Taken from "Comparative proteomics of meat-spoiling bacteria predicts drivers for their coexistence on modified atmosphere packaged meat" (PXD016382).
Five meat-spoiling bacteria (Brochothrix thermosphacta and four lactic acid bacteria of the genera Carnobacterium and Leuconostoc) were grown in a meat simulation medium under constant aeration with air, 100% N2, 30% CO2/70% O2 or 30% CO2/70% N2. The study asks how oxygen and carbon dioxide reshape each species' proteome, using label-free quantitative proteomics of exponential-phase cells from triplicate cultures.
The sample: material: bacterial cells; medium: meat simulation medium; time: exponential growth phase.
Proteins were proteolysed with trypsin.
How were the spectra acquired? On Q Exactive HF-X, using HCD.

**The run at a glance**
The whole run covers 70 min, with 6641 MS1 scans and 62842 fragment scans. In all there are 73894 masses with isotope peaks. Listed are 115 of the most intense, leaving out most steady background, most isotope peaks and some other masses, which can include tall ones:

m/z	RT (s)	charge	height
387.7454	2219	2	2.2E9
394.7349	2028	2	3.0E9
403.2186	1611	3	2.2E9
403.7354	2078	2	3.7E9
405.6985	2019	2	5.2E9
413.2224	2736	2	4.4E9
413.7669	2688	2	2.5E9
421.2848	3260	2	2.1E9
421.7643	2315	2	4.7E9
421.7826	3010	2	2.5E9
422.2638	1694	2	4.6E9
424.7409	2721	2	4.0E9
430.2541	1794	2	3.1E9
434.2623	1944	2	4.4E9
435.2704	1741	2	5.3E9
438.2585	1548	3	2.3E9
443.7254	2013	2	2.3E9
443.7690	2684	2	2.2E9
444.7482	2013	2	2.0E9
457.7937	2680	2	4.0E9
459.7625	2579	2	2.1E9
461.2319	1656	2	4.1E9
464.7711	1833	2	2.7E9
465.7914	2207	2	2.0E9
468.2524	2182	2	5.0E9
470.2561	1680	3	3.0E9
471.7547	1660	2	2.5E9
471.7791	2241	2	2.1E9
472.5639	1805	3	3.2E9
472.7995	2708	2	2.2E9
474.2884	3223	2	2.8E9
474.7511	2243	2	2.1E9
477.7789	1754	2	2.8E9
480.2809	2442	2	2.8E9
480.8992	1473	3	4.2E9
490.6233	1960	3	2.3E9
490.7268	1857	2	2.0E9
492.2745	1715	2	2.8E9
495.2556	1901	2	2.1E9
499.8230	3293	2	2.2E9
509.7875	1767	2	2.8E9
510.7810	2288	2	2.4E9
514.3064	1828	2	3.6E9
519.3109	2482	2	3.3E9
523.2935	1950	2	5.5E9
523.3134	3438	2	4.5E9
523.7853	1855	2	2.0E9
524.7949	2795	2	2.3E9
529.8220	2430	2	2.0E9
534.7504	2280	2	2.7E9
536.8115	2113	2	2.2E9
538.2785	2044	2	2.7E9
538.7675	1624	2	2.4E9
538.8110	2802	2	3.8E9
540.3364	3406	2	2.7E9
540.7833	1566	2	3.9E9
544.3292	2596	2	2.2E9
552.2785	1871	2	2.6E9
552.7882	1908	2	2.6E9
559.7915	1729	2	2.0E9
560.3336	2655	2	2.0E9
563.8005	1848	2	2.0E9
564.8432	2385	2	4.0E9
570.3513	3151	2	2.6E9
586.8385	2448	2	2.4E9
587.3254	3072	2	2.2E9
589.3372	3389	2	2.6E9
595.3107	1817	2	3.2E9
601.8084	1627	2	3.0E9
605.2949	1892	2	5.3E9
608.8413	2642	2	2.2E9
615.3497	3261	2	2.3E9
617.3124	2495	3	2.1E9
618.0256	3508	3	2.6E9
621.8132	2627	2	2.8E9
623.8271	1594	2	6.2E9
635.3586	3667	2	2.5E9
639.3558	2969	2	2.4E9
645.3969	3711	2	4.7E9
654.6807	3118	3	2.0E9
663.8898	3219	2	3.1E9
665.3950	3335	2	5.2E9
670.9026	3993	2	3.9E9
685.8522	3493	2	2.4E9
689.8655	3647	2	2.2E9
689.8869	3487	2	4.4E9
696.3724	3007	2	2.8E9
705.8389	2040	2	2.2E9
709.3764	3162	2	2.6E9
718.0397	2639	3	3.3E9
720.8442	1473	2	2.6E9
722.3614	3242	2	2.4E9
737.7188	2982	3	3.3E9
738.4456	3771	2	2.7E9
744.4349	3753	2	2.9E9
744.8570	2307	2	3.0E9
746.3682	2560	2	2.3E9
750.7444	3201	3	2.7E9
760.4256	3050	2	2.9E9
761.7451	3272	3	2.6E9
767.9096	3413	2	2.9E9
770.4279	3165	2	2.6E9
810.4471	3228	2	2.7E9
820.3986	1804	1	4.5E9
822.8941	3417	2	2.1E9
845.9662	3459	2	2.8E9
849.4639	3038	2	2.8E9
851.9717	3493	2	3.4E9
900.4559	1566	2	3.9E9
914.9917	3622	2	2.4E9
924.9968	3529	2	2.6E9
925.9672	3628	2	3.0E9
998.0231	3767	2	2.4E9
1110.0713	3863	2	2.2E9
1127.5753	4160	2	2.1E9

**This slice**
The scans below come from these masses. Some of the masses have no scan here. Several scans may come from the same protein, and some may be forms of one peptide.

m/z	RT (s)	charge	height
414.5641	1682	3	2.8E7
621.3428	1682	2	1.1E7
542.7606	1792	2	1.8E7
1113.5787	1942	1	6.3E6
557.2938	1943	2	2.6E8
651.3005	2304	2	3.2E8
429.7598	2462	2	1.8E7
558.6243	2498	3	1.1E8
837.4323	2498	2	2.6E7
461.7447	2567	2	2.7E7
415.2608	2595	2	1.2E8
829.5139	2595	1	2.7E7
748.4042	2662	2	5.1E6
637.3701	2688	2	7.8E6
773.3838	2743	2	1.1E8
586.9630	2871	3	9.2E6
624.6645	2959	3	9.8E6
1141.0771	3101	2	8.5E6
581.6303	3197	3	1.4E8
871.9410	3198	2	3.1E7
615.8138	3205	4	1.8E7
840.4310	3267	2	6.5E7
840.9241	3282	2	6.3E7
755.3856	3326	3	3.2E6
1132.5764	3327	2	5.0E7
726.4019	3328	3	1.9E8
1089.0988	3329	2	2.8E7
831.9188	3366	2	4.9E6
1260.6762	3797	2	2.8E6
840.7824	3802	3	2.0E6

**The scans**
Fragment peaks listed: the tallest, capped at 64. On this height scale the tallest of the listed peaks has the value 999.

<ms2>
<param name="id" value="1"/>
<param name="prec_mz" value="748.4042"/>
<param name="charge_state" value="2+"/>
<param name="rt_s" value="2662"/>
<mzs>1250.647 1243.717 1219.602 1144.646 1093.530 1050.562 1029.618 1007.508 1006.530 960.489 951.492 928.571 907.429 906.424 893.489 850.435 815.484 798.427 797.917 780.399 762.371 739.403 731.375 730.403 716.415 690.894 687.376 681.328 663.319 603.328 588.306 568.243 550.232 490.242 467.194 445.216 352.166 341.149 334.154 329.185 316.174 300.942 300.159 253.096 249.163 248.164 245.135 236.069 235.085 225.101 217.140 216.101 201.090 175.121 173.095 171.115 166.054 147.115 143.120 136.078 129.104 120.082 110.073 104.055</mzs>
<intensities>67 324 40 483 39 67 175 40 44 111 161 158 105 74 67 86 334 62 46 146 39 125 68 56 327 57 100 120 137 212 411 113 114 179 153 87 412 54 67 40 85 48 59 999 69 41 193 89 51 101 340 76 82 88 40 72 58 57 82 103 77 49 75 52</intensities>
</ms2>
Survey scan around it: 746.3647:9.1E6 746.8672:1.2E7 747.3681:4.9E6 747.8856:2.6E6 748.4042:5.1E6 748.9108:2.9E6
First choice: DHVDTLVIISNNR
Confidence in the match: near certain
Other candidates: none
From: Cell division protein FtsZ (ftsZ, A0AAW9K2R4)
Peak annotations: 253.096 is b2; 1144.646 is y10; 352.166 is b3; 815.484 is y7; 716.415 is y6; 1243.717 is y11; 603.328 is y5; 490.242 is y4; 1029.618 is y9; 928.571 is y8; 467.194 is b4; 780.399 is b7; 663.319 is b6-H2O; 739.403 is parent-H2O^2+; 681.328 is b6; 550.232 is b5-H2O; 568.243 is b5; 225.101 is a2; 175.121 is y1; 110.073 is H immonium; 334.154 is b3-H2O; 893.489 is b8; 690.894 is y12^2+; 235.085 is b2-H2O
Looks chimeric with: MIAEVTYVPAGDTK, 2+, precursor 747.89. Ions: 147.115 is y1; 245.135 is b2; 248.164 is y2; 316.174 is b3; 445.216 is b4; 588.306 is y6; 687.376 is y7; 951.492 is y9; 1050.562 is y10; 1250.647 is y12

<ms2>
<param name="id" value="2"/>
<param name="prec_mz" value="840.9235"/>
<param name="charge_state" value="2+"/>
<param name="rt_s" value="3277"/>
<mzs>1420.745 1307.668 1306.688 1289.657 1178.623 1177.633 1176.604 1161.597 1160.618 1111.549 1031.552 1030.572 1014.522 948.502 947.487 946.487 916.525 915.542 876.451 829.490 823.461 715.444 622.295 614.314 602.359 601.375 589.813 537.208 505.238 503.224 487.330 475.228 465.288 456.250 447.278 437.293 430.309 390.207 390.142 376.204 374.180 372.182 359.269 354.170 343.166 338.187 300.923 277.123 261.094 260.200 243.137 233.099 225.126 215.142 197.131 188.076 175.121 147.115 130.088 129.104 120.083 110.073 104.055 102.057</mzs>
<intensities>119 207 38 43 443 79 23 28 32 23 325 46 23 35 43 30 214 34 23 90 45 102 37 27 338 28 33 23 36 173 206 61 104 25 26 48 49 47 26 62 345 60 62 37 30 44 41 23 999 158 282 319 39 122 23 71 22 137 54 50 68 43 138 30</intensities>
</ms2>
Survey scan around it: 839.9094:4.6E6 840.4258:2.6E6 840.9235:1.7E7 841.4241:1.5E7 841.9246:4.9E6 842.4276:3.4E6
First choice: MELEFDSNLN(+0.98)GAVIK
Confidence in the match: near certain
Other candidates: none
From: Cell division protein FtsZ (ftsZ, A0AAW9K2R4)
Peak annotations: 261.094 is b2; 1178.623 is y11; 374.180 is b3; 602.359 is y6; 1031.552 is y10; 233.099 is a2; 243.137 is internal EL; 916.525 is y9; 1307.668 is y12; 487.330 is y5; 503.224 is b4; 260.200 is y2; 104.055 is M immonium; 147.115 is y1; 215.142 is internal EL-CO; 1420.745 is y13; 715.444 is y7; 829.490 is y8; 120.083 is F immonium; 359.269 is y3; 475.228 is a4; 372.182 is internal ELE; 130.088 is y1-NH3; 129.104 is y1-H2O; 430.309 is y4; 390.207 is internal LEF; 1289.657 is y12-H2O; 225.126 is internal EL-H2O; 354.170 is internal ELE-H2O; 505.238 is internal LEFD; 589.813 is y11^2+; 1160.618 is y11-H2O; 102.057 is E immonium; 343.166 is internal NLN(+0.98); 1161.597 is y11-NH3; 1014.522 is y10-NH3; 277.123 is internal EF

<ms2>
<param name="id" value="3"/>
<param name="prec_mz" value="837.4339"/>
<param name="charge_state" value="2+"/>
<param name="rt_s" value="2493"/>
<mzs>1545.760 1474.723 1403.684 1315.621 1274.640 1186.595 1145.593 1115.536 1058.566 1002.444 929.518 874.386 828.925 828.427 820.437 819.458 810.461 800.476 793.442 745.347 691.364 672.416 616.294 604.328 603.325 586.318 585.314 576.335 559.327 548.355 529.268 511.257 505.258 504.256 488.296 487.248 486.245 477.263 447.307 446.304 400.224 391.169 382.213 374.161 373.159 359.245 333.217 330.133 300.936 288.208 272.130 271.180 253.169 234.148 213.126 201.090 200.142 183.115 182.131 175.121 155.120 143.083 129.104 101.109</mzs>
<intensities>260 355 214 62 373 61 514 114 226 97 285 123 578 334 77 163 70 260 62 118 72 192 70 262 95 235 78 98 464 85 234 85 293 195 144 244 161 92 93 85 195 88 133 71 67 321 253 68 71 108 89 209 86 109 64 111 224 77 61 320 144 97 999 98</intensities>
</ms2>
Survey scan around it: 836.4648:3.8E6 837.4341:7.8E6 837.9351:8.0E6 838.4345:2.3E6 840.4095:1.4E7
First choice: KAAEESEEQIAEALR
Confidence in the match: near certain
Other candidates: none
From: Cell division protein FtsZ (ftsZ, A0AAW9K2R4)
Peak annotations: 828.925 is parent-NH3^2+; 1145.593 is y10; 559.327 is y5; 1274.640 is y11; 1474.723 is y13; 828.427 is parent-H2O^2+; 359.245 is y3; 175.121 is y1; 929.518 is y8; 800.476 is y7; 1545.760 is y14; 529.268 is b5; 1058.566 is y9; 200.142 is b2; 1403.684 is y12; 271.180 is b3; 400.224 is b4; 672.416 is y6; 382.213 is b4-H2O; 874.386 is b8; 745.347 is b7; 1115.536 is b10; 201.090 is internal AE; 288.208 is y2; 101.109 is a1; 1002.444 is b9; 143.083 is internal AA; 272.130 is internal AAE; 253.169 is b3-H2O; 511.257 is b5-H2O; 183.115 is b2-NH3; 330.133 is internal AEE; 1315.621 is b12; 182.131 is b2-H2O

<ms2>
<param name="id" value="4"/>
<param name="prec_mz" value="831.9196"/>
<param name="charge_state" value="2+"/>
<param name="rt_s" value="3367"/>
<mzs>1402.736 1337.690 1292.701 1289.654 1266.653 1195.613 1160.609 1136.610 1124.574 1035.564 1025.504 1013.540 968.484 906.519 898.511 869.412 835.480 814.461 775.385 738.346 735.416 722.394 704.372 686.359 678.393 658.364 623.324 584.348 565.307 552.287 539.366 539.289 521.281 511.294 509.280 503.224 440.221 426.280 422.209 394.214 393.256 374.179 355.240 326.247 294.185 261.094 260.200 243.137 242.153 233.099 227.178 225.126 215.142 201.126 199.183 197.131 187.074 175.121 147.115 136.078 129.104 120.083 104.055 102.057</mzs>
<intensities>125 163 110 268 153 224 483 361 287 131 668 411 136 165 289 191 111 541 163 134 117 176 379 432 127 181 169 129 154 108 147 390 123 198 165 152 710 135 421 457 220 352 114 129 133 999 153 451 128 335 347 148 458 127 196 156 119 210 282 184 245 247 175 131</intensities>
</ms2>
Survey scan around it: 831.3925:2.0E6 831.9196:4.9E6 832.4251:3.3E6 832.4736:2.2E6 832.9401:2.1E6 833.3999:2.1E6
Compared with scan 2, this peptide measures about 18.01 Da lighter. Recurring here: that scan's b2, b3, b4, y1 and y2. Shifted by that mass: scan 2's y6 to 584.348, y9 to 898.511, y10 to 1013.540, y11 to 1160.609, y12 to 1289.654.
First choice: MELEFDSNLN(-17.03)GAVIK
Confidence in the match: toss-up
Other candidates: MELEFDSN(-17.03)LNGAVIK - long shot
The fragments leave the site open.
From: Cell division protein FtsZ (ftsZ, A0AAW9K2R4), if the peptide is right
Peak annotations, assuming the first: 261.094 is b2; 1160.609 is y11; 1013.540 is y10; 374.179 is b3; 233.099 is a2; 898.511 is y9; 147.115 is y1; 1289.654 is y12; 120.083 is F immonium; 129.104 is y1-H2O; 104.055 is M immonium; 260.200 is y2; 503.224 is b4; 102.057 is E immonium; 584.348 is y6; 1402.736 is y13

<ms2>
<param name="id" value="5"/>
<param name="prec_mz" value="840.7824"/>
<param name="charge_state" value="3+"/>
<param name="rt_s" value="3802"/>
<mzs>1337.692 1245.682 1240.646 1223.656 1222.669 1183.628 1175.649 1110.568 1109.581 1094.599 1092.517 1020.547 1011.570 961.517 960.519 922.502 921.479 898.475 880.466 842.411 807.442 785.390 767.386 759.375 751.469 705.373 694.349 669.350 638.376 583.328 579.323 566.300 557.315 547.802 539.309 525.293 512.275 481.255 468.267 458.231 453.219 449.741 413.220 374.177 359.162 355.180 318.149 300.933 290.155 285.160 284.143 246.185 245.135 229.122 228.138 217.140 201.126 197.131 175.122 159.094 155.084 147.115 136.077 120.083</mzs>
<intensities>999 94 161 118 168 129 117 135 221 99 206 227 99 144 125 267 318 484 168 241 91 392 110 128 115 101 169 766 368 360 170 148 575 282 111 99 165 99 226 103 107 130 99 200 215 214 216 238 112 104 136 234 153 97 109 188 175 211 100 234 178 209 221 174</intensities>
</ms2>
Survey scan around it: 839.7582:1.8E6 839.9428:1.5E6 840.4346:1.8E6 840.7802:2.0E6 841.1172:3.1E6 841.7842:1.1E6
First choice: QGVQGISDLITAPGYVNLDFADVK
Confidence in the match: near certain
Other candidates: none
From: Cell division protein FtsZ (ftsZ, A0AAW9K2R4)
Peak annotations: 1337.692 is y12; 669.350 is y12^2+; 898.475 is b9; 785.390 is b8; 583.328 is b6; 921.479 is y8; 246.185 is y2; 1020.547 is y9; 136.077 is Y immonium; 1109.581 is y21-H2O^2+; 318.149 is internal PGY; 147.115 is y1; 155.084 is internal PG; 201.126 is internal IS; 120.083 is F immonium; 579.323 is y5; 694.349 is y6; 880.466 is b9-H2O; 1240.646 is y11; 566.300 is b6-NH3; 767.386 is b8-H2O; 228.138 is internal VQ; 453.219 is b5-NH3; 285.160 is b3; 1094.599 is b11-H2O; 1011.570 is b10; 413.220 is b4; 229.122 is internal DL; 807.442 is y7

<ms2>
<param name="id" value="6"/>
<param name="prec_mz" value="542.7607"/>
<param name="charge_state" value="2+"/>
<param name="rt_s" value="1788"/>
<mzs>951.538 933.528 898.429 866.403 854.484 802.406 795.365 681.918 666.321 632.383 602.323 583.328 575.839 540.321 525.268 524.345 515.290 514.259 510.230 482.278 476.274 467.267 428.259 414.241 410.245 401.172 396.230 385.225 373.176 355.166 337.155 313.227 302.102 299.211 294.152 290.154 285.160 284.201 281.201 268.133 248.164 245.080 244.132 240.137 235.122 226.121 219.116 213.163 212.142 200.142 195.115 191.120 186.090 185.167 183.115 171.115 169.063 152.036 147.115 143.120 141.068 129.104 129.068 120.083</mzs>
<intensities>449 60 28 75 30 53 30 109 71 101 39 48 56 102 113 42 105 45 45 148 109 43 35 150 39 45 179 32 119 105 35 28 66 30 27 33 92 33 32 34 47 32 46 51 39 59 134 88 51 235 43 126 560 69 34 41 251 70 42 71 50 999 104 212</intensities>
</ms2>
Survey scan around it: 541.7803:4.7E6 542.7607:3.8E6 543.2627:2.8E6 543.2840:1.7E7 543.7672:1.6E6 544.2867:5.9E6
First choice: FAAEGVSEM(+15.99)K
Confidence in the match: very likely
Other candidates: none
From: Cell division protein FtsZ (ftsZ, A0AAW9K2R4)
Peak annotations: 129.104 is y1-H2O; 120.083 is F immonium; 219.116 is b2; 191.120 is a2; 866.403 is y8; 666.321 is y6; 802.406 is y8-CH4SO; 510.230 is y4; 147.115 is y1; 602.323 is y6-CH4SO; 290.154 is b3; 795.365 is y7; 294.152 is y2

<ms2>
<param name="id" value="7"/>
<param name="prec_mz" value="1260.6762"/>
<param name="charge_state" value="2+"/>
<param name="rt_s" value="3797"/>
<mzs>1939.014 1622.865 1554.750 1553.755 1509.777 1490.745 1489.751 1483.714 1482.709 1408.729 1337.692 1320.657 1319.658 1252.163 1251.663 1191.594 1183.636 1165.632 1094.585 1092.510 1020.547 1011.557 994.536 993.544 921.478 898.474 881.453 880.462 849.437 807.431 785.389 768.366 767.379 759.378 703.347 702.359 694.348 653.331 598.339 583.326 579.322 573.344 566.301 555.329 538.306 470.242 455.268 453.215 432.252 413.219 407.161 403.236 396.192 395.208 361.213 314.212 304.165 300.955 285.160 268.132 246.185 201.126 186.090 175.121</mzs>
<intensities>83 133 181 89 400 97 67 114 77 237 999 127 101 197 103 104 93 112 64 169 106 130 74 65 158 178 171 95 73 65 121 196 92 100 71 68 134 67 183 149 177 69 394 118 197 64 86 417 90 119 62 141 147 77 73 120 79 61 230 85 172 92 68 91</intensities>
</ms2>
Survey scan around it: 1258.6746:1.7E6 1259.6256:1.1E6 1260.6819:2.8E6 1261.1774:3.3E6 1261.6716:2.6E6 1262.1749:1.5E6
Same neutral mass as scan 5, in a different charge state and at about the same time. The peaks in common include scan 5's b10, y2, y5, y6, y7, y8, y9 and y12.
First choice: QGVQGISDLITAPGYVNLDFADVK
Confidence in the match: near certain
Other candidates: none
From: Cell division protein FtsZ (ftsZ, A0AAW9K2R4)
Peak annotations: 1337.692 is y12; 453.215 is b5-NH3; 1509.777 is y14; 566.301 is b6-NH3; 1408.729 is y13; 285.160 is b3; 1252.163 is parent-NH3^2+; 768.366 is b8-NH3; 898.474 is b9; 579.322 is y5; 246.185 is y2; 881.453 is b9-NH3; 921.478 is y8; 583.326 is b6; 396.192 is b4-NH3; 694.348 is y6; 1622.865 is y15; 1011.557 is b10; 1320.657 is y12-NH3; 785.389 is b8; 413.219 is b4; 555.329 is a6; 1165.632 is b12-H2O; 1020.547 is y9; 1251.663 is parent-H2O^2+; 880.462 is b9-H2O; 1183.636 is b12; 767.379 is b8-H2O; 201.126 is internal IS; 432.252 is y4; 268.132 is b3-NH3; 395.208 is b4-H2O; 994.536 is b10-NH3; 361.213 is y3; 186.090 is b2; 653.331 is b7-NH3; 807.431 is y7; 993.544 is b10-H2O; 470.242 is b5

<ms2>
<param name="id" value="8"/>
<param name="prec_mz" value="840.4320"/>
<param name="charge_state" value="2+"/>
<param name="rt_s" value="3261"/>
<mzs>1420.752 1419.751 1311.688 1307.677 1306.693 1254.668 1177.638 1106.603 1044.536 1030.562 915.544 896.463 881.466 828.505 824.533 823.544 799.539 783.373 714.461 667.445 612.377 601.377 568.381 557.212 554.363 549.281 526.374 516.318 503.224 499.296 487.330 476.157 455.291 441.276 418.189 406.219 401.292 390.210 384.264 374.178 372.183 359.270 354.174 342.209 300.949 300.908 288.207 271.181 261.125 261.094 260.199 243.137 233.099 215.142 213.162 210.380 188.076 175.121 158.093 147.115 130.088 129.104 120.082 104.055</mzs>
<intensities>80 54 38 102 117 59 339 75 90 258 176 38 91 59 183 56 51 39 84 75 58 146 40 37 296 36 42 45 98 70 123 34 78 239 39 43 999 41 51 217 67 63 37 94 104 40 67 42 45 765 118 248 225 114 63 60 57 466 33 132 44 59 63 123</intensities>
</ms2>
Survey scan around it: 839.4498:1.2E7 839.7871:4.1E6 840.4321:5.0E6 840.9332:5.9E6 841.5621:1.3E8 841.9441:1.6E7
Relative to scan 2, this peptide measures about 0.98 Da lighter. Recurring here: scan 2's b2, b3, b4, y1, y2, y3 and y5. Moved by the same mass: that scan's y6 to 601.377, y7 to 714.461, y8 to 828.505, y9 to 915.544, y10 to 1030.562.
First choice: MELEFDSNLNGAVIK
Confidence in the match: near certain
Other candidates: none
From: Cell division protein FtsZ (ftsZ, A0AAW9K2R4)
Peak annotations: 261.094 is b2; 1177.638 is y11; 1030.562 is y10; 233.099 is a2; 374.178 is b3; 915.544 is y9; 601.377 is y6; 147.115 is y1; 487.330 is y5; 104.055 is M immonium; 260.199 is y2; 1306.693 is y12; 503.224 is b4; 714.461 is y7; 1420.752 is y13 isotope; 372.183 is internal ELE; 359.270 is y3; 120.082 is F immonium; 828.505 is y8; 129.104 is y1-H2O; 1419.751 is y13; 130.088 is y1-NH3; 390.210 is internal LEF

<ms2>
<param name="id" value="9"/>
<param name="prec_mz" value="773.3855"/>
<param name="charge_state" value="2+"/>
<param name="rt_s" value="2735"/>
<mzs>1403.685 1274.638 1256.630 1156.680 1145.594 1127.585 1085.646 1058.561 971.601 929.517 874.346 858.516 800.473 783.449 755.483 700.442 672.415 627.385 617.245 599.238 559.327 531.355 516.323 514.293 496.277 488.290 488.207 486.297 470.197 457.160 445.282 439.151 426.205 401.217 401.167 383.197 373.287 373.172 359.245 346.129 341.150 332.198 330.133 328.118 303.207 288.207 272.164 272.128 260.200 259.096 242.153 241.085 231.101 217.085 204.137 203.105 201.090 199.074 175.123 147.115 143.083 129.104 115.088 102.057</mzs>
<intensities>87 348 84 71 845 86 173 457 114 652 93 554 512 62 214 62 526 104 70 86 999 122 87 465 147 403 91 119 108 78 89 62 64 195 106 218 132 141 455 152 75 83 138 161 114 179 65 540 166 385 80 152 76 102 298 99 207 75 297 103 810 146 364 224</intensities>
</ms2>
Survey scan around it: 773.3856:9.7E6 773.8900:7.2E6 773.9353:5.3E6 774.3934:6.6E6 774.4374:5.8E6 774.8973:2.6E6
Against scan 3, the neutral mass is about 128.10 Da lighter. Shared peaks include scan 3's y5, y6, y7, y8, y9, y10, y11 and y12. Shifted by that mass: scan 3's b3 to 143.083 (b2 here), b4 to 272.128 (b3 here), b5 to 401.167 (b4 here), b7 to 617.245 (b6 here), b9 to 874.346 (b8 here).
First choice: AAEESEEQIAEALR
Confidence in the match: near certain
Other candidates: none
From: Cell division protein FtsZ (ftsZ, A0AAW9K2R4)
Peak annotations: 559.327 is y5; 1145.594 is y10; 143.083 is b2; 929.517 is y8; 272.128 is b3; 672.415 is y6; 800.473 is y7; 1058.561 is y9; 359.245 is y3; 488.290 is y4; 259.096 is internal EE; 115.088 is a2; 1274.638 is y11; 175.123 is y1; 102.057 is E immonium; 201.090 is internal AE; 288.207 is y2; 328.118 is internal EES-H2O; 346.129 is internal EES; 241.085 is internal EE-H2O; 330.133 is internal AEE; 470.197 is b5-H2O; 401.167 is b4; 217.085 is internal ES; 874.346 is b8; 488.207 is b5; 1403.685 is y12; 599.238 is b6-H2O; 1127.585 is y10-H2O; 1256.630 is y11-H2O; 242.153 is internal QI; 231.101 is internal EE-CO; 199.074 is internal ES-H2O; 617.245 is b6; 783.449 is y7-NH3
Looks chimeric with: TTSTANIGTALALQGK, 2+, precursor 773.94. Ions: 147.115 is y1; 203.105 is b2; 204.137 is y2; 332.198 is y3; 445.282 is y4; 516.323 is y5; 700.442 is y7; 858.516 is y9; 971.601 is y10; 1085.646 is y11; 1156.680 is y12

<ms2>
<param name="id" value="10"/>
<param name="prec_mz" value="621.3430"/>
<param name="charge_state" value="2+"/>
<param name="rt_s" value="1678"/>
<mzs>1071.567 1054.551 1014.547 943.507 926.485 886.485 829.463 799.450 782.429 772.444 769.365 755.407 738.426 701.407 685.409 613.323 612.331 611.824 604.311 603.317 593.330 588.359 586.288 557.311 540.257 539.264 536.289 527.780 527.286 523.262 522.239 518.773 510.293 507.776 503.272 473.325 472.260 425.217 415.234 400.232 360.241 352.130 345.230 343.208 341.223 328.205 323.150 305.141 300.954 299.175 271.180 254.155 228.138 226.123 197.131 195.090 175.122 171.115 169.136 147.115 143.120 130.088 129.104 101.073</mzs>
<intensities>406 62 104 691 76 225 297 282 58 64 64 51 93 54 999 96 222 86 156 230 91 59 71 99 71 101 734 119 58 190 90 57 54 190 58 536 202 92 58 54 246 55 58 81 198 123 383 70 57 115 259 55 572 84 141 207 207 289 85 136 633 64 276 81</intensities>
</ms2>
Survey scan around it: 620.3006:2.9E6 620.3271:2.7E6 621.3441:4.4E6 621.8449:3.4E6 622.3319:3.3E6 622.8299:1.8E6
First choice: GLGAGSNPDIGRK
Confidence in the match: near certain
Other candidates: none
From: Cell division protein FtsZ (ftsZ, A0AAW9K2R4)
Peak annotations: 685.409 is y6; 536.289 is y11^2+; 943.507 is y9; 143.120 is a2; 228.138 is b3; 473.325 is y4; 1071.567 is y11; 171.115 is b2; 799.450 is y7; 129.104 is y1-H2O; 271.180 is a4; 360.241 is y3; 886.485 is y8; 612.331 is parent-H2O^2+; 472.260 is y9^2+; 507.776 is y10^2+; 147.115 is y1; 527.780 is y11-NH3^2+; 299.175 is b4; 1014.547 is y10; 539.264 is b7-H2O; 425.217 is b6-H2O; 343.208 is y6^2+; 926.485 is y9-NH3; 769.365 is b9; 130.088 is y1-NH3; 1054.551 is y11-NH3; 588.359 is y5; 527.286 is y11-H2O^2+; 782.429 is y7-NH3; 400.232 is y7^2+

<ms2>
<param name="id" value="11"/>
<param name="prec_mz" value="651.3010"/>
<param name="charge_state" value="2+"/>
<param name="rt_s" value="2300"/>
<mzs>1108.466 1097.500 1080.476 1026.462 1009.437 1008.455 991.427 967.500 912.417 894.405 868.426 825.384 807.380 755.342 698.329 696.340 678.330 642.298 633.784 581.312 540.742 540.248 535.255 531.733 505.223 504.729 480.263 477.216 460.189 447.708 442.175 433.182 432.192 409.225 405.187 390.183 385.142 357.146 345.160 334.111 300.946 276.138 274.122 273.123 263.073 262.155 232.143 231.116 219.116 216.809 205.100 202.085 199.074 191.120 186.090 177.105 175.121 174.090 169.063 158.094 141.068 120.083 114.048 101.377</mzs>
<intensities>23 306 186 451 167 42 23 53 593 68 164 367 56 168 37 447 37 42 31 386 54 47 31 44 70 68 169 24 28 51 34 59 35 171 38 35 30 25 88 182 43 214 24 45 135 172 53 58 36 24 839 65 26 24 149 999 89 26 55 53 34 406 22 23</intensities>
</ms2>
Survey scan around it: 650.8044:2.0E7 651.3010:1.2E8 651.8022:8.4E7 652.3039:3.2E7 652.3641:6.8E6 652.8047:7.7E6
First choice: GFANSEDTAFSR
Confidence in the match: near certain
Other candidates: none
From: Cell division protein FtsZ (ftsZ, A0AAW9K2R4)
Peak annotations: 177.105 is a2; 205.100 is b2; 912.417 is y8; 1026.462 is y9; 696.340 is y6; 120.083 is F immonium; 581.312 is y5; 825.384 is y7; 1097.500 is y10; 276.138 is b3; 1080.476 is y10-NH3; 262.155 is y2; 409.225 is y3; 480.263 is y4; 1009.437 is y9-NH3; 186.090 is internal AN; 175.121 is y1; 505.223 is y9-NH3^2+; 504.729 is y9-H2O^2+; 894.405 is y8-H2O; 202.085 is internal NS; 807.380 is y7-H2O; 540.742 is y10-NH3^2+; 158.094 is y1-NH3; 447.708 is y8-H2O^2+; 540.248 is y10-H2O^2+; 273.123 is internal ANS; 1008.455 is y9-H2O; 642.298 is parent-H2O^2+; 678.330 is y6-H2O; 219.116 is internal FA; 390.183 is b4; 460.189 is b5-NH3; 174.090 is internal NS-CO; 191.120 is internal FA-CO; 477.216 is b5
Looks chimeric with: M(+15.99)DAVLGYSTDGR, 2+, precursor 650.81. Ions: 232.143 is y2; 263.073 is b2; 334.111 is b3; 433.182 is b4; 535.255 is y5; 755.342 is y7; 868.426 is y8; 967.500 is y9

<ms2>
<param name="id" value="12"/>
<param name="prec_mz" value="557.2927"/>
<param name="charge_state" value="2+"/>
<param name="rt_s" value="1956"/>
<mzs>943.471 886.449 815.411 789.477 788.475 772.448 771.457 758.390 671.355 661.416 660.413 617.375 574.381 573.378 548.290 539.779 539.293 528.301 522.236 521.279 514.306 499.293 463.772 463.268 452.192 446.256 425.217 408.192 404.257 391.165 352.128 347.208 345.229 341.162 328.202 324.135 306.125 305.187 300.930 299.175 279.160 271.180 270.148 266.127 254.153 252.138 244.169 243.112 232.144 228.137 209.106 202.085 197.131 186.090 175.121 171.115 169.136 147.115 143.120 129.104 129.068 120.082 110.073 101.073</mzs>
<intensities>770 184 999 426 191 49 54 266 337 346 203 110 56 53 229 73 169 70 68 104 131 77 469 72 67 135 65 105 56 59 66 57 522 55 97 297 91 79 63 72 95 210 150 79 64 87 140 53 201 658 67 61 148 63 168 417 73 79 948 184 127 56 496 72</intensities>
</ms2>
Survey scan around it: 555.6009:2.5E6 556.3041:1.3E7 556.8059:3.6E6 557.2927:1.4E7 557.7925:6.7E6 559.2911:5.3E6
Against scan 10, the neutral mass is about 128.10 Da lighter. Shared peaks include scan 10's b2, b3 and b4. Moved by the same mass: scan 10's y3 to 232.144 (y2 here), y4 to 345.229 (y3 here), y7 to 671.355 (y6 here), y8 to 758.390 (y7 here), y9 to 815.411 (y8 here).
First choice: GLGAGSNPDIGR
Confidence in the match: near certain
Other candidates: none
From: Cell division protein FtsZ (ftsZ, A0AAW9K2R4)
Peak annotations: 815.411 is y8; 143.120 is a2; 943.471 is y10; 228.137 is b3; 345.229 is y3; 171.115 is b2; 671.355 is y6; 758.390 is y7; 548.290 is parent-H2O^2+; 271.180 is a4; 232.144 is y2; 886.449 is y9; 175.121 is y1; 129.068 is internal GA; 328.202 is y3-NH3; 101.073 is internal GA-CO; 299.175 is b4; 425.217 is b6-H2O; 186.090 is internal GAG; 202.085 is internal SN
Looks chimeric with: DAHQSLLATR, 2+, precursor 556.30. Ions: 324.135 is b3; 347.208 is y3; 452.192 is b4; 573.378 is y5; 660.413 is y6; 788.475 is y7

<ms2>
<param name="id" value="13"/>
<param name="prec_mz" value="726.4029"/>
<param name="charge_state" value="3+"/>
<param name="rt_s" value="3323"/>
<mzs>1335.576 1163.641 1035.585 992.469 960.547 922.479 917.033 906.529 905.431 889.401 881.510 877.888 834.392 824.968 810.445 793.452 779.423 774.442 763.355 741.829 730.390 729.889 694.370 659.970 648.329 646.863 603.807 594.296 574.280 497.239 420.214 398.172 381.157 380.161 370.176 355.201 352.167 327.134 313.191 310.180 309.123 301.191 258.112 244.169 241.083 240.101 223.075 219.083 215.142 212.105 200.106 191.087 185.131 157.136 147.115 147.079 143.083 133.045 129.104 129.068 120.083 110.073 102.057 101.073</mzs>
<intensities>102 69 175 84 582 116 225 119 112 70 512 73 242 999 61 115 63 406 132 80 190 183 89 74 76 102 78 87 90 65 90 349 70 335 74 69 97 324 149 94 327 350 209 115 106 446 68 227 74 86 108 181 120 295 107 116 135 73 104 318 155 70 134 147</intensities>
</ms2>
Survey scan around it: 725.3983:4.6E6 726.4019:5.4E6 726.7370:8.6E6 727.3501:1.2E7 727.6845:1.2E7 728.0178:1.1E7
First choice: EQSALTVGVITRPFTFEGPK
Confidence in the match: near certain
Other candidates: none
From: Cell division protein FtsZ (ftsZ, A0AAW9K2R4)
Peak annotations: 824.968 is y15^2+; 960.547 is y18^2+; 881.510 is y16^2+; 240.101 is b2-H2O; 774.442 is y14^2+; 301.191 is y3; 398.172 is b4-H2O; 327.134 is b3-H2O; 917.033 is y17^2+; 258.112 is b2; 120.083 is F immonium; 101.073 is Q immonium; 102.057 is a1; 922.479 is y8; 244.169 is y2; 147.115 is y1; 241.083 is b2-NH3; 129.104 is y1-H2O; 646.863 is y11^2+; 215.142 is internal LT
Looks chimeric with: AIQLSNAFTDTEWEHFDR, 3+, precursor 727.35. Ions: 185.131 is b2; 313.191 is b3; 574.280 is y4; 889.401 is y6; 1335.576 is y10

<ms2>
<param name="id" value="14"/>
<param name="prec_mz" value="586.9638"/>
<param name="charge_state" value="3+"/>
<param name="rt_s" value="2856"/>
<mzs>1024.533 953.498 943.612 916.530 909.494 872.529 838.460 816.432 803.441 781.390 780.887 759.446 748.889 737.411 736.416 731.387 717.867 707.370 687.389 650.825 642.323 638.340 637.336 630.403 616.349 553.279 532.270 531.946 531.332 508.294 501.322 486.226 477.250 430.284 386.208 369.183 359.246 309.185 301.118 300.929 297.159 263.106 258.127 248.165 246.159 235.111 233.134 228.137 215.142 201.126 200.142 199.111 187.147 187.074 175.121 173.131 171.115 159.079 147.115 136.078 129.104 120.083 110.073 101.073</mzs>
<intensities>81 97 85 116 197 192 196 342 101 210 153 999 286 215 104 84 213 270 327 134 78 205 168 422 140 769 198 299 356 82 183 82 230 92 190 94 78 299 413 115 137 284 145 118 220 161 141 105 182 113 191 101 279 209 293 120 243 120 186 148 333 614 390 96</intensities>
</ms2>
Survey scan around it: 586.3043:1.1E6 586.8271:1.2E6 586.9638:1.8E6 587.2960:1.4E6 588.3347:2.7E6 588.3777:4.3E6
First choice: TPM(+15.99)LEAFHEADNVLR
Confidence in the match: near certain
Other candidates: none
From: Cell division protein FtsZ (ftsZ, A0AAW9K2R4)
Peak annotations: 553.279 is y14^3+; 120.083 is F immonium; 110.073 is H immonium; 816.432 is y7; 687.389 is y6; 175.121 is y1; 748.889 is y13-CH4SO^2+; 707.370 is y12^2+; 171.115 is a2; 477.250 is y8^2+; 781.390 is y13^2+ isotope; 501.322 is y4; 780.887 is y13^2+; 616.349 is y5; 650.825 is y11^2+; 199.111 is b2; 953.498 is y8
Looks chimeric with: GENIEVTAAIR, 2+, precursor 586.83. Ions: 187.074 is b2; 301.118 is b3; 359.246 is y3; 430.284 is y4; 531.332 is y5; 630.403 is y6; 759.446 is y7; 872.529 is y8

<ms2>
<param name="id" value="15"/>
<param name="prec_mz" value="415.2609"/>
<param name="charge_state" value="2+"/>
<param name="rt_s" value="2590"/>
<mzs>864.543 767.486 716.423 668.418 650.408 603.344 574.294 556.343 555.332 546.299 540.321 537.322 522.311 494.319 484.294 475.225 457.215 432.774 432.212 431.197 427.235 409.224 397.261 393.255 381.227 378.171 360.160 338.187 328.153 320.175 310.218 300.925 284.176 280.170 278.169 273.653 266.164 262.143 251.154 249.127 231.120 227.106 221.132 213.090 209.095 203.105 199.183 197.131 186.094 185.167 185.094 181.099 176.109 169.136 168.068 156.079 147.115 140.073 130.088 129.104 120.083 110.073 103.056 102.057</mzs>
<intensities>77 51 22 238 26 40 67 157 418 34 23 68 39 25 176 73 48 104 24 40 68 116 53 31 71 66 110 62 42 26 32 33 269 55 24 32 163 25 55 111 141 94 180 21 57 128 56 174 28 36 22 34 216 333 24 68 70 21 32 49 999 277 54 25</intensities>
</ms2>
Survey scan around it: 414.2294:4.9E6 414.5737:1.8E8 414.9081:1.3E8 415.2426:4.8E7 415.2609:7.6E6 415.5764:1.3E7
First choice: LLEIVDK
Confidence in the match: very likely
Other candidates: none
From: Cell division protein FtsZ (ftsZ, A0AAW9K2R4)
Peak annotations: 147.115 is y1; 199.183 is a2; 603.344 is y5; 130.088 is y1-NH3; 262.143 is y2; 716.423 is y6

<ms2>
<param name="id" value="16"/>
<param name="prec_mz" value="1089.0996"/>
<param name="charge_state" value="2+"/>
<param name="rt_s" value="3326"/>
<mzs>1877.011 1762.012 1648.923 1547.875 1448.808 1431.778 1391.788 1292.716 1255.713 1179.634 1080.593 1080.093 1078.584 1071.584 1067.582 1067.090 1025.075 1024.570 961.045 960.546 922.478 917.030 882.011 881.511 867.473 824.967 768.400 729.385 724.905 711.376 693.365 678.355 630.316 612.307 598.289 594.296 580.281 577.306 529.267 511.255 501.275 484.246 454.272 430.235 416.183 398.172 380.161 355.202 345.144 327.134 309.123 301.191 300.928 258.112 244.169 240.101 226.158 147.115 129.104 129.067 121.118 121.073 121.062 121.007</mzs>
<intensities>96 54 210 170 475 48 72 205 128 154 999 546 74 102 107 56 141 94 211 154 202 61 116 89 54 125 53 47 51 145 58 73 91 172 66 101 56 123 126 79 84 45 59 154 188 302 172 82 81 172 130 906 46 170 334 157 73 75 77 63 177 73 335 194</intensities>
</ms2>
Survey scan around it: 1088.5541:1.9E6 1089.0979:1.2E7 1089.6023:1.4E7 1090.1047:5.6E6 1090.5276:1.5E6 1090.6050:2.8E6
The same neutral mass as scan 13, at another charge and at about the same time. Shared peaks include scan 13's y1, y2, y3, y8, y15^2+, y16^2+, y17^2+ and y18^2+.
First choice: EQSALTVGVITRPFTFEGPK
Confidence in the match: near certain
Other candidates: none
From: Cell division protein FtsZ (ftsZ, A0AAW9K2R4)
Peak annotations: 1080.593 is parent-NH3^2+; 301.191 is y3; 1080.093 is parent-H2O^2+; 1448.808 is y13; 244.169 is y2; 398.172 is b4-H2O; 961.045 is y18^2+ isotope; 1648.923 is y15; 1292.716 is y11; 922.478 is y8; 416.183 is b4; 327.134 is b3-H2O; 612.307 is b6-H2O; 258.112 is b2; 1547.875 is y14; 240.101 is b2-H2O; 960.546 is y18^2+; 1179.634 is y10; 430.235 is y4; 711.376 is b7-H2O; 1025.075 is y19^2+ isotope; 1255.713 is b12; 529.267 is b5; 824.967 is y15^2+; 577.306 is y5; 882.011 is y16^2+ isotope; 1877.011 is b17; 1024.570 is y19^2+; 630.316 is b6; 881.511 is y16^2+; 501.275 is a5; 345.144 is b3; 511.255 is b5-H2O; 129.104 is y1-H2O; 147.115 is y1; 1078.584 is y9; 226.158 is y2-H2O; 678.355 is y6; 1391.788 is y12; 917.030 is y17^2+; 1762.012 is y16; 867.473 is b9-H2O; 768.400 is b8-H2O; 724.905 is y13^2+; 1431.778 is y13-NH3; 729.385 is b7

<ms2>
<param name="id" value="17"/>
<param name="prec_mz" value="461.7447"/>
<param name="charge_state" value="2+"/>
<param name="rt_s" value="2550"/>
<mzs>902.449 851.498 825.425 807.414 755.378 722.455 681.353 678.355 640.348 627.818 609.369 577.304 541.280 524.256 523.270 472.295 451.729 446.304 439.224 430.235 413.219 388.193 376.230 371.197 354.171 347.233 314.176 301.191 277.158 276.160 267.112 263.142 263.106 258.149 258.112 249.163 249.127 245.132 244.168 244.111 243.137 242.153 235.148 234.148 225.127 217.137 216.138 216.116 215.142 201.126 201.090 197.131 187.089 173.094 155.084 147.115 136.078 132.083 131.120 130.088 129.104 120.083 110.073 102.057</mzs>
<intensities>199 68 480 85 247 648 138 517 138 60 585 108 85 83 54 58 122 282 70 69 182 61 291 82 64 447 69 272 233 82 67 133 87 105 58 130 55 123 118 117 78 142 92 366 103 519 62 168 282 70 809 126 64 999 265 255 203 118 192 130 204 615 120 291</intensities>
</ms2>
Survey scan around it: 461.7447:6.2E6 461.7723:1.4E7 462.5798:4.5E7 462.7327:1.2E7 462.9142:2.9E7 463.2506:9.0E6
Against scan 16, this peptide measures about 1254.71 Da lighter. The peaks in common include scan 16's y1, y2, y3, y4, y5 and y6.
First choice: PFTFEGPK
Confidence in the match: near certain
Other candidates: none
From: Cell division protein FtsZ (ftsZ, A0AAW9K2R4)
Peak annotations: 120.083 is F immonium; 217.137 is a2; 678.355 is y6; 825.425 is y7; 102.057 is E immonium; 301.191 is y3; 147.115 is y1; 129.104 is y1-H2O; 413.219 is y7^2+; 130.088 is y1-NH3; 245.132 is b2; 244.168 is y2; 577.304 is y5; 807.414 is y7-H2O; 430.235 is y4

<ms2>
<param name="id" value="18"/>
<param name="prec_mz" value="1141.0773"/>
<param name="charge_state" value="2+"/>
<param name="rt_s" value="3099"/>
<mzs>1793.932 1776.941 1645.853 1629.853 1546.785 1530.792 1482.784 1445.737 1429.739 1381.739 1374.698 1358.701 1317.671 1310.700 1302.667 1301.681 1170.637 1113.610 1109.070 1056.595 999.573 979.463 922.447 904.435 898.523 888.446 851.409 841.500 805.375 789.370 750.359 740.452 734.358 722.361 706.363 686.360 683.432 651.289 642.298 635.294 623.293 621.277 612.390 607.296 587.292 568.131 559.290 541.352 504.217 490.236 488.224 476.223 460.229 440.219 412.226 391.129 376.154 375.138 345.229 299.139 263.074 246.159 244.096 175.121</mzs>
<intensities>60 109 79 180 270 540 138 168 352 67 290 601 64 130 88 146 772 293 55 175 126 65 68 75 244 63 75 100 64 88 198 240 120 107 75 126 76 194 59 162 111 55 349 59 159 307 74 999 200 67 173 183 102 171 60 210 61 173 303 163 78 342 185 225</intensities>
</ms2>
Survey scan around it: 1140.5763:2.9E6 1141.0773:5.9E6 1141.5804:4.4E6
First choice: GADM(+15.99)IFVTAGMGGGTGTGAAPVVAR at M+1
Confidence in the match: near certain
Other candidates: none
From: Cell division protein FtsZ (ftsZ, A0AAW9K2R4)
Peak annotations: 541.352 is y5; 1170.637 is y14; 1358.701 is y16; 1530.792 is y18; 1429.739 is y17; 612.390 is y6; 246.159 is y2; 345.229 is y3; 1113.610 is y13; 898.523 is y10; 740.452 is y8; 175.121 is y1; 391.129 is b4; 504.217 is b5; 750.359 is b7; 651.289 is b6; 244.096 is b3; 476.223 is a5; 1629.853 is y19; 1056.595 is y12; 440.219 is b5-CH4SO; 587.292 is b6-CH4SO; 1301.681 is y15; 999.573 is y11; 686.360 is b7-CH4SO; 623.293 is a6; 1776.941 is y20; 722.361 is a7; 841.500 is y9; 263.074 is internal DM(+15.99); 683.432 is y7; 851.409 is b8; 904.435 is b9-H2O; 706.363 is y17-H2O^2+; 922.447 is b9; 979.463 is b10

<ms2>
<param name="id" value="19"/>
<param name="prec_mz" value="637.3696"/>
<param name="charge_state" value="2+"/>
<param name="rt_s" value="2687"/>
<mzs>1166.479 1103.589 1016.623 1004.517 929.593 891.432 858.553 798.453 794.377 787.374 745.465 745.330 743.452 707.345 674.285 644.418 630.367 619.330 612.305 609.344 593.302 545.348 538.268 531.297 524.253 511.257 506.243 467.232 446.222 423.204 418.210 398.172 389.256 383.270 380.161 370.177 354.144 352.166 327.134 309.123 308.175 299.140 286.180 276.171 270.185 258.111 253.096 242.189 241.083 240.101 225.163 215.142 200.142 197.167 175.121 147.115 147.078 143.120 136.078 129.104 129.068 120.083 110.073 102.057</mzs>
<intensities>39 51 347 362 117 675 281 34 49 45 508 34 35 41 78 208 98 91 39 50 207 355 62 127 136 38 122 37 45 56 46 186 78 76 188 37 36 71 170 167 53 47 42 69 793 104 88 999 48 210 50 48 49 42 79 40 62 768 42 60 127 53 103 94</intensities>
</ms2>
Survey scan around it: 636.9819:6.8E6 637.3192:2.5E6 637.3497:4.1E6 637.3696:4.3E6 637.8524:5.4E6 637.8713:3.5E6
Against scan 16, the neutral mass is about 903.46 Da lighter. Shared peaks include that scan's b2. Moved by the same mass: scan 16's y9 to 175.121 (y1 here), y10 to 276.171 (y2 here), y11 to 389.256 (y3 here), y13 to 545.348 (y5 here), y14 to 644.418 (y6 here).
First choice: EQSALTVGVITR
Confidence in the match: near certain
Other candidates: none
From: Cell division protein FtsZ (ftsZ, A0AAW9K2R4)
Peak annotations: 270.185 is internal GVI; 745.465 is y7; 545.348 is y5; 1016.623 is y10; 858.553 is y8; 240.101 is b2-H2O; 644.418 is y6; 398.172 is b4-H2O; 327.134 is b3-H2O; 929.593 is y9; 258.111 is b2; 102.057 is a1; 175.121 is y1; 389.256 is y3; 276.171 is y2; 241.083 is b2-NH3; 286.180 is internal ALT; 612.305 is b6-H2O; 511.257 is b5-H2O

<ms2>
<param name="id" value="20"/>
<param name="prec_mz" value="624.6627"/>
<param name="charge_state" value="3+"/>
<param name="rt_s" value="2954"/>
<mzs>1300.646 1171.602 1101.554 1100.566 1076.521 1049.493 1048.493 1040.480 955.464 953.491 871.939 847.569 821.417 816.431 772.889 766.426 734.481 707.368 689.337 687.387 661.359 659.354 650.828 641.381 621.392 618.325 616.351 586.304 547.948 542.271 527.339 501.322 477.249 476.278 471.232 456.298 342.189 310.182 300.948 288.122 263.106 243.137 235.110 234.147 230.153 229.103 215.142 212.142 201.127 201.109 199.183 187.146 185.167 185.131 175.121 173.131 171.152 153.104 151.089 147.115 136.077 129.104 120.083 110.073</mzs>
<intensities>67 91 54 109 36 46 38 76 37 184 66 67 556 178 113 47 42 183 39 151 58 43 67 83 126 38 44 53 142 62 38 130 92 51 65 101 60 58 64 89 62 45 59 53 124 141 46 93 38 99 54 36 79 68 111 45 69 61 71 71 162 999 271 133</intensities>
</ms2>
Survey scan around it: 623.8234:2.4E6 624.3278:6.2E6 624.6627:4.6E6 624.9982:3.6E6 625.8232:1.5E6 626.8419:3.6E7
First choice: KTPMLEAFHEADNVLR at M+1
Confidence in the match: near certain
Other candidates: none
From: Cell division protein FtsZ (ftsZ, A0AAW9K2R4)
Peak annotations: 821.417 is y14^2+; 120.083 is F immonium; 953.491 is y8; 707.368 is y12^2+; 816.431 is y7; 687.387 is y6; 547.948 is y14^3+; 229.103 is internal PM; 110.073 is H immonium; 501.322 is y4; 230.153 is b2; 772.889 is y13^2+; 175.121 is y1; 1100.566 is y9; 201.109 is internal PM-CO; 212.142 is b2-H2O; 477.249 is y8^2+; 1171.602 is y10; 650.828 is y11^2+; 1300.646 is y11; 871.939 is y15^2+; 471.232 is internal PMLE; 542.271 is y9-NH3^2+; 342.189 is internal PML; 310.182 is b3-NH3; 586.304 is y10^2+; 215.142 is internal LE-CO; 243.137 is internal LE; 616.351 is y5; 689.337 is internal PMLEAF; 618.325 is parent-H2O^3+

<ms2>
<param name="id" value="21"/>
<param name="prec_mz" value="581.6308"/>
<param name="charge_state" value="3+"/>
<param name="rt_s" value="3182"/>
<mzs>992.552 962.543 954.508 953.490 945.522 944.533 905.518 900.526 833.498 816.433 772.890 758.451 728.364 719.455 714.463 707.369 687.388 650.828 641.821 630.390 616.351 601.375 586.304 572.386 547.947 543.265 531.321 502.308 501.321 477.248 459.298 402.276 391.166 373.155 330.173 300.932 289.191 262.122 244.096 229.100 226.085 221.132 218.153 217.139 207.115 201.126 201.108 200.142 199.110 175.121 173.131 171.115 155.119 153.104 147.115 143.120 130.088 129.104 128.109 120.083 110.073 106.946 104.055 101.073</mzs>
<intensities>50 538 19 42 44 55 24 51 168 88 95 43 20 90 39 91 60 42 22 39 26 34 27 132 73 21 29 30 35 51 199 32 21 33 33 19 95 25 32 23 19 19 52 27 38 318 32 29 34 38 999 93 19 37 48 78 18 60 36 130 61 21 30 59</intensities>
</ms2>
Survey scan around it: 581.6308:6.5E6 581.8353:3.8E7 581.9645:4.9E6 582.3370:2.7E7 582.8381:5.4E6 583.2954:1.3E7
Relative to scan 14, the neutral mass is about 16.00 Da lighter. Recurring here: scan 14's y4, y5, y6, y7, y8, y8^2+, y11^2+ and y12^2+. Shifted by that mass, divided by the ion's charge: scan 14's y13^2+ to 772.890, y14^3+ to 547.947.
First choice: TPMLEAFHEADNVLR
Confidence in the match: near certain
Other candidates: none
From: Cell division protein FtsZ (ftsZ, A0AAW9K2R4)
Peak annotations: 120.083 is F immonium; 772.890 is y13^2+; 171.115 is a2; 707.369 is y12^2+; 816.433 is y7; 547.947 is y14^3+; 110.073 is H immonium; 687.388 is y6; 477.248 is y8^2+; 953.490 is y8; 650.828 is y11^2+; 175.121 is y1; 501.321 is y4; 199.110 is b2; 104.055 is M immonium; 586.304 is y10^2+; 616.351 is y5; 641.821 is y11-H2O^2+
Looks chimeric with: TVENFLGLAAK, 2+, precursor 581.84. Ions: 147.115 is y1; 201.126 is b2; 218.153 is y2; 289.191 is y3; 330.173 is b3; 402.276 is y4; 459.298 is y5; 572.386 is y6; 719.455 is y7; 833.498 is y8; 945.522 is b9; 962.543 is y9

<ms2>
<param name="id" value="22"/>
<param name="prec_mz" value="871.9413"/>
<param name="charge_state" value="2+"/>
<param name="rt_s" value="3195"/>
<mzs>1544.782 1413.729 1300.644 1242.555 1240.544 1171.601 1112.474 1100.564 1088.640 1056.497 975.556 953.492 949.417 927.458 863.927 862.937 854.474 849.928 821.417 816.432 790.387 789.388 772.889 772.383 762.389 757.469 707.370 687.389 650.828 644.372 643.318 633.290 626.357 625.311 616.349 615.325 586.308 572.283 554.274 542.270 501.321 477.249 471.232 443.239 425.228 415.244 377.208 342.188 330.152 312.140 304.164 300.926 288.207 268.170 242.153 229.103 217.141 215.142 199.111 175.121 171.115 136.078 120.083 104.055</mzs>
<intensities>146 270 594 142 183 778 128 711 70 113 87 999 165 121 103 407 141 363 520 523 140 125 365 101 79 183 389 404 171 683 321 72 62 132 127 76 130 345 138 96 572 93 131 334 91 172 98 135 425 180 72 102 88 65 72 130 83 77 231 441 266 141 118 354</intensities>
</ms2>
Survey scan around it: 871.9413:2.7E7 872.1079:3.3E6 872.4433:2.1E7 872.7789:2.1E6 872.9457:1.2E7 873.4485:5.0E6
The same neutral mass as scan 21, at another charge and at about the same time. Shared peaks include that scan's y6, y7, y8, y8^2+, y10^2+, y11^2+, y12^2+ and y13^2+.
First choice: TPMLEAFHEADNVLR
Confidence in the match: near certain
Other candidates: none
From: Cell division protein FtsZ (ftsZ, A0AAW9K2R4)
Peak annotations: 953.492 is y8; 1171.601 is y10; 1100.564 is y9; 1300.644 is y11; 501.321 is y4; 816.432 is y7; 821.417 is y14^2+; 175.121 is y1; 330.152 is b3; 862.937 is parent-H2O^2+; 687.389 is y6; 707.370 is y12^2+; 772.889 is y13^2+; 104.055 is M immonium; 572.283 is b5; 443.239 is b4; 643.318 is b6; 1413.729 is y12; 171.115 is a2; 199.111 is b2; 312.140 is b3-H2O; 415.244 is a4; 650.828 is y11^2+; 1544.782 is y13; 1242.555 is b11; 790.387 is b7; 554.274 is b5-H2O; 342.188 is internal PML; 625.311 is b6-H2O; 471.232 is internal PMLE; 586.308 is y10^2+; 229.103 is internal PM; 616.349 is y5; 927.458 is b8; 120.083 is F immonium; 1056.497 is b9; 772.383 is b7-H2O; 542.270 is y9-NH3^2+; 477.249 is y8^2+; 425.228 is b4-H2O; 288.207 is y2; 615.325 is a6

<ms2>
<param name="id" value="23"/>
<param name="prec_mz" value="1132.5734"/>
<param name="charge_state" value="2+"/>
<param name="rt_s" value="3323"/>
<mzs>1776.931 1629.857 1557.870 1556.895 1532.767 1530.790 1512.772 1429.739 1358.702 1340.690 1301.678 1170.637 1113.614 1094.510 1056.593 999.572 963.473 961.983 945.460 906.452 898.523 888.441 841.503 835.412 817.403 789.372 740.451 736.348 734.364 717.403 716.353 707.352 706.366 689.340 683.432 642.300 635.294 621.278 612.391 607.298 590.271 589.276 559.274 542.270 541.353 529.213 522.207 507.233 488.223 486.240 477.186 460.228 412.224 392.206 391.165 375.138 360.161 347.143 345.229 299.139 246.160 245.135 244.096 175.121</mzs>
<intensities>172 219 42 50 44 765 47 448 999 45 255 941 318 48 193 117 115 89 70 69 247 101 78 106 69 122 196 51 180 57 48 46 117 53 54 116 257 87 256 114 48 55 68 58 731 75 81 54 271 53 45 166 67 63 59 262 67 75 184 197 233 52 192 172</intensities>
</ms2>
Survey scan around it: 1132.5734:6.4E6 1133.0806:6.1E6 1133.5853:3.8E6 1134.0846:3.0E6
First choice: GADMIFVTAGMGGGTGTGAAPVVAR
Confidence in the match: near certain
Other candidates: none
From: Cell division protein FtsZ (ftsZ, A0AAW9K2R4)
Peak annotations: 1358.702 is y16; 1170.637 is y14; 1530.790 is y18; 541.353 is y5; 1429.739 is y17; 1113.614 is y13; 488.223 is b5; 375.138 is b4; 635.294 is b6; 612.391 is y6; 1301.678 is y15; 898.523 is y10; 246.160 is y2; 1629.857 is y19; 740.451 is y8; 1056.593 is y12; 244.096 is b3; 345.229 is y3; 734.364 is b7; 1776.931 is y20; 175.121 is y1; 460.228 is a5; 999.572 is y11; 706.366 is y17-H2O^2+; 963.473 is b10; 607.298 is a6; 835.412 is b8; 888.441 is b9-H2O; 841.503 is y9; 347.143 is a4; 945.460 is b10-H2O; 817.403 is b8-H2O; 906.452 is b9; 360.161 is internal DMI; 392.206 is internal MIF; 683.432 is y7; 507.233 is internal DMIF; 245.135 is internal MI; 1094.510 is b11; 716.353 is b7-H2O; 1512.772 is y18-H2O; 1340.690 is y16-H2O

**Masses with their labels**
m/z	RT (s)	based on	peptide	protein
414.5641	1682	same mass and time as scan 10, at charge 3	GLGAGSNPDIGRK	ftsZ
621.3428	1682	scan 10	GLGAGSNPDIGRK	ftsZ
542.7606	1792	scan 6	FAAEGVSEM(+15.99)K	ftsZ
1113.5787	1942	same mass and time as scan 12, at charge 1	GLGAGSNPDIGR	ftsZ
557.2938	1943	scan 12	GLGAGSNPDIGR	ftsZ
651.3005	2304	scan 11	GFANSEDTAFSR	ftsZ
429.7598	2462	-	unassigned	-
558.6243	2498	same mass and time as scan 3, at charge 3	KAAEESEEQIAEALR	ftsZ
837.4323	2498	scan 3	KAAEESEEQIAEALR	ftsZ
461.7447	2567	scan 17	PFTFEGPK	ftsZ
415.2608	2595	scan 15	LLEIVDK	ftsZ
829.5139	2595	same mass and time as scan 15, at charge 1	LLEIVDK	ftsZ
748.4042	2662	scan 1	DHVDTLVIISNNR	ftsZ
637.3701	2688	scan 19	EQSALTVGVITR	ftsZ
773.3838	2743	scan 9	AAEESEEQIAEALR	ftsZ
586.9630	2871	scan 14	TPM(+15.99)LEAFHEADNVLR	ftsZ
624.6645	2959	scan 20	KTPMLEAFHEADNVLR at M+1	ftsZ
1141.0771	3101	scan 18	GADM(+15.99)IFVTAGMGGGTGTGAAPVVAR at M+1	ftsZ
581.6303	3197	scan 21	TPMLEAFHEADNVLR	ftsZ
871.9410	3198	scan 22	TPMLEAFHEADNVLR	ftsZ
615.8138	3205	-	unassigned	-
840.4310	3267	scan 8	MELEFDSNLNGAVIK	ftsZ
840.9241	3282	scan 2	MELEFDSNLN(+0.98)GAVIK	ftsZ
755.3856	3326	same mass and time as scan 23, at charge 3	GADMIFVTAGMGGGTGTGAAPVVAR	ftsZ
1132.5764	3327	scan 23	GADMIFVTAGMGGGTGTGAAPVVAR	ftsZ
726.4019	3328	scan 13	EQSALTVGVITRPFTFEGPK	ftsZ
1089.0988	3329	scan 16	EQSALTVGVITRPFTFEGPK	ftsZ
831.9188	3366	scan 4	MELEFDSNLN(-17.03)GAVIK (uncertain)	ftsZ, if the peptide is right
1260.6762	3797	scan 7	QGVQGISDLITAPGYVNLDFADVK	ftsZ
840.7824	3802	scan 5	QGVQGISDLITAPGYVNLDFADVK	ftsZ

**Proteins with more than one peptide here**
- Scans 1, 2, 3, 5, 6, 7, 8, 9, 10, 11, 12, 13, 14, 15, 16, 17, 18, 19, 20, 21, 22 and 23: 16 peptides of Cell division protein FtsZ (ftsZ, A0AAW9K2R4). These scans cover residues 1-15, 68-119, 123-142, 146-215 and 332-343 of its 424 residues. Scan 4 may belong here too.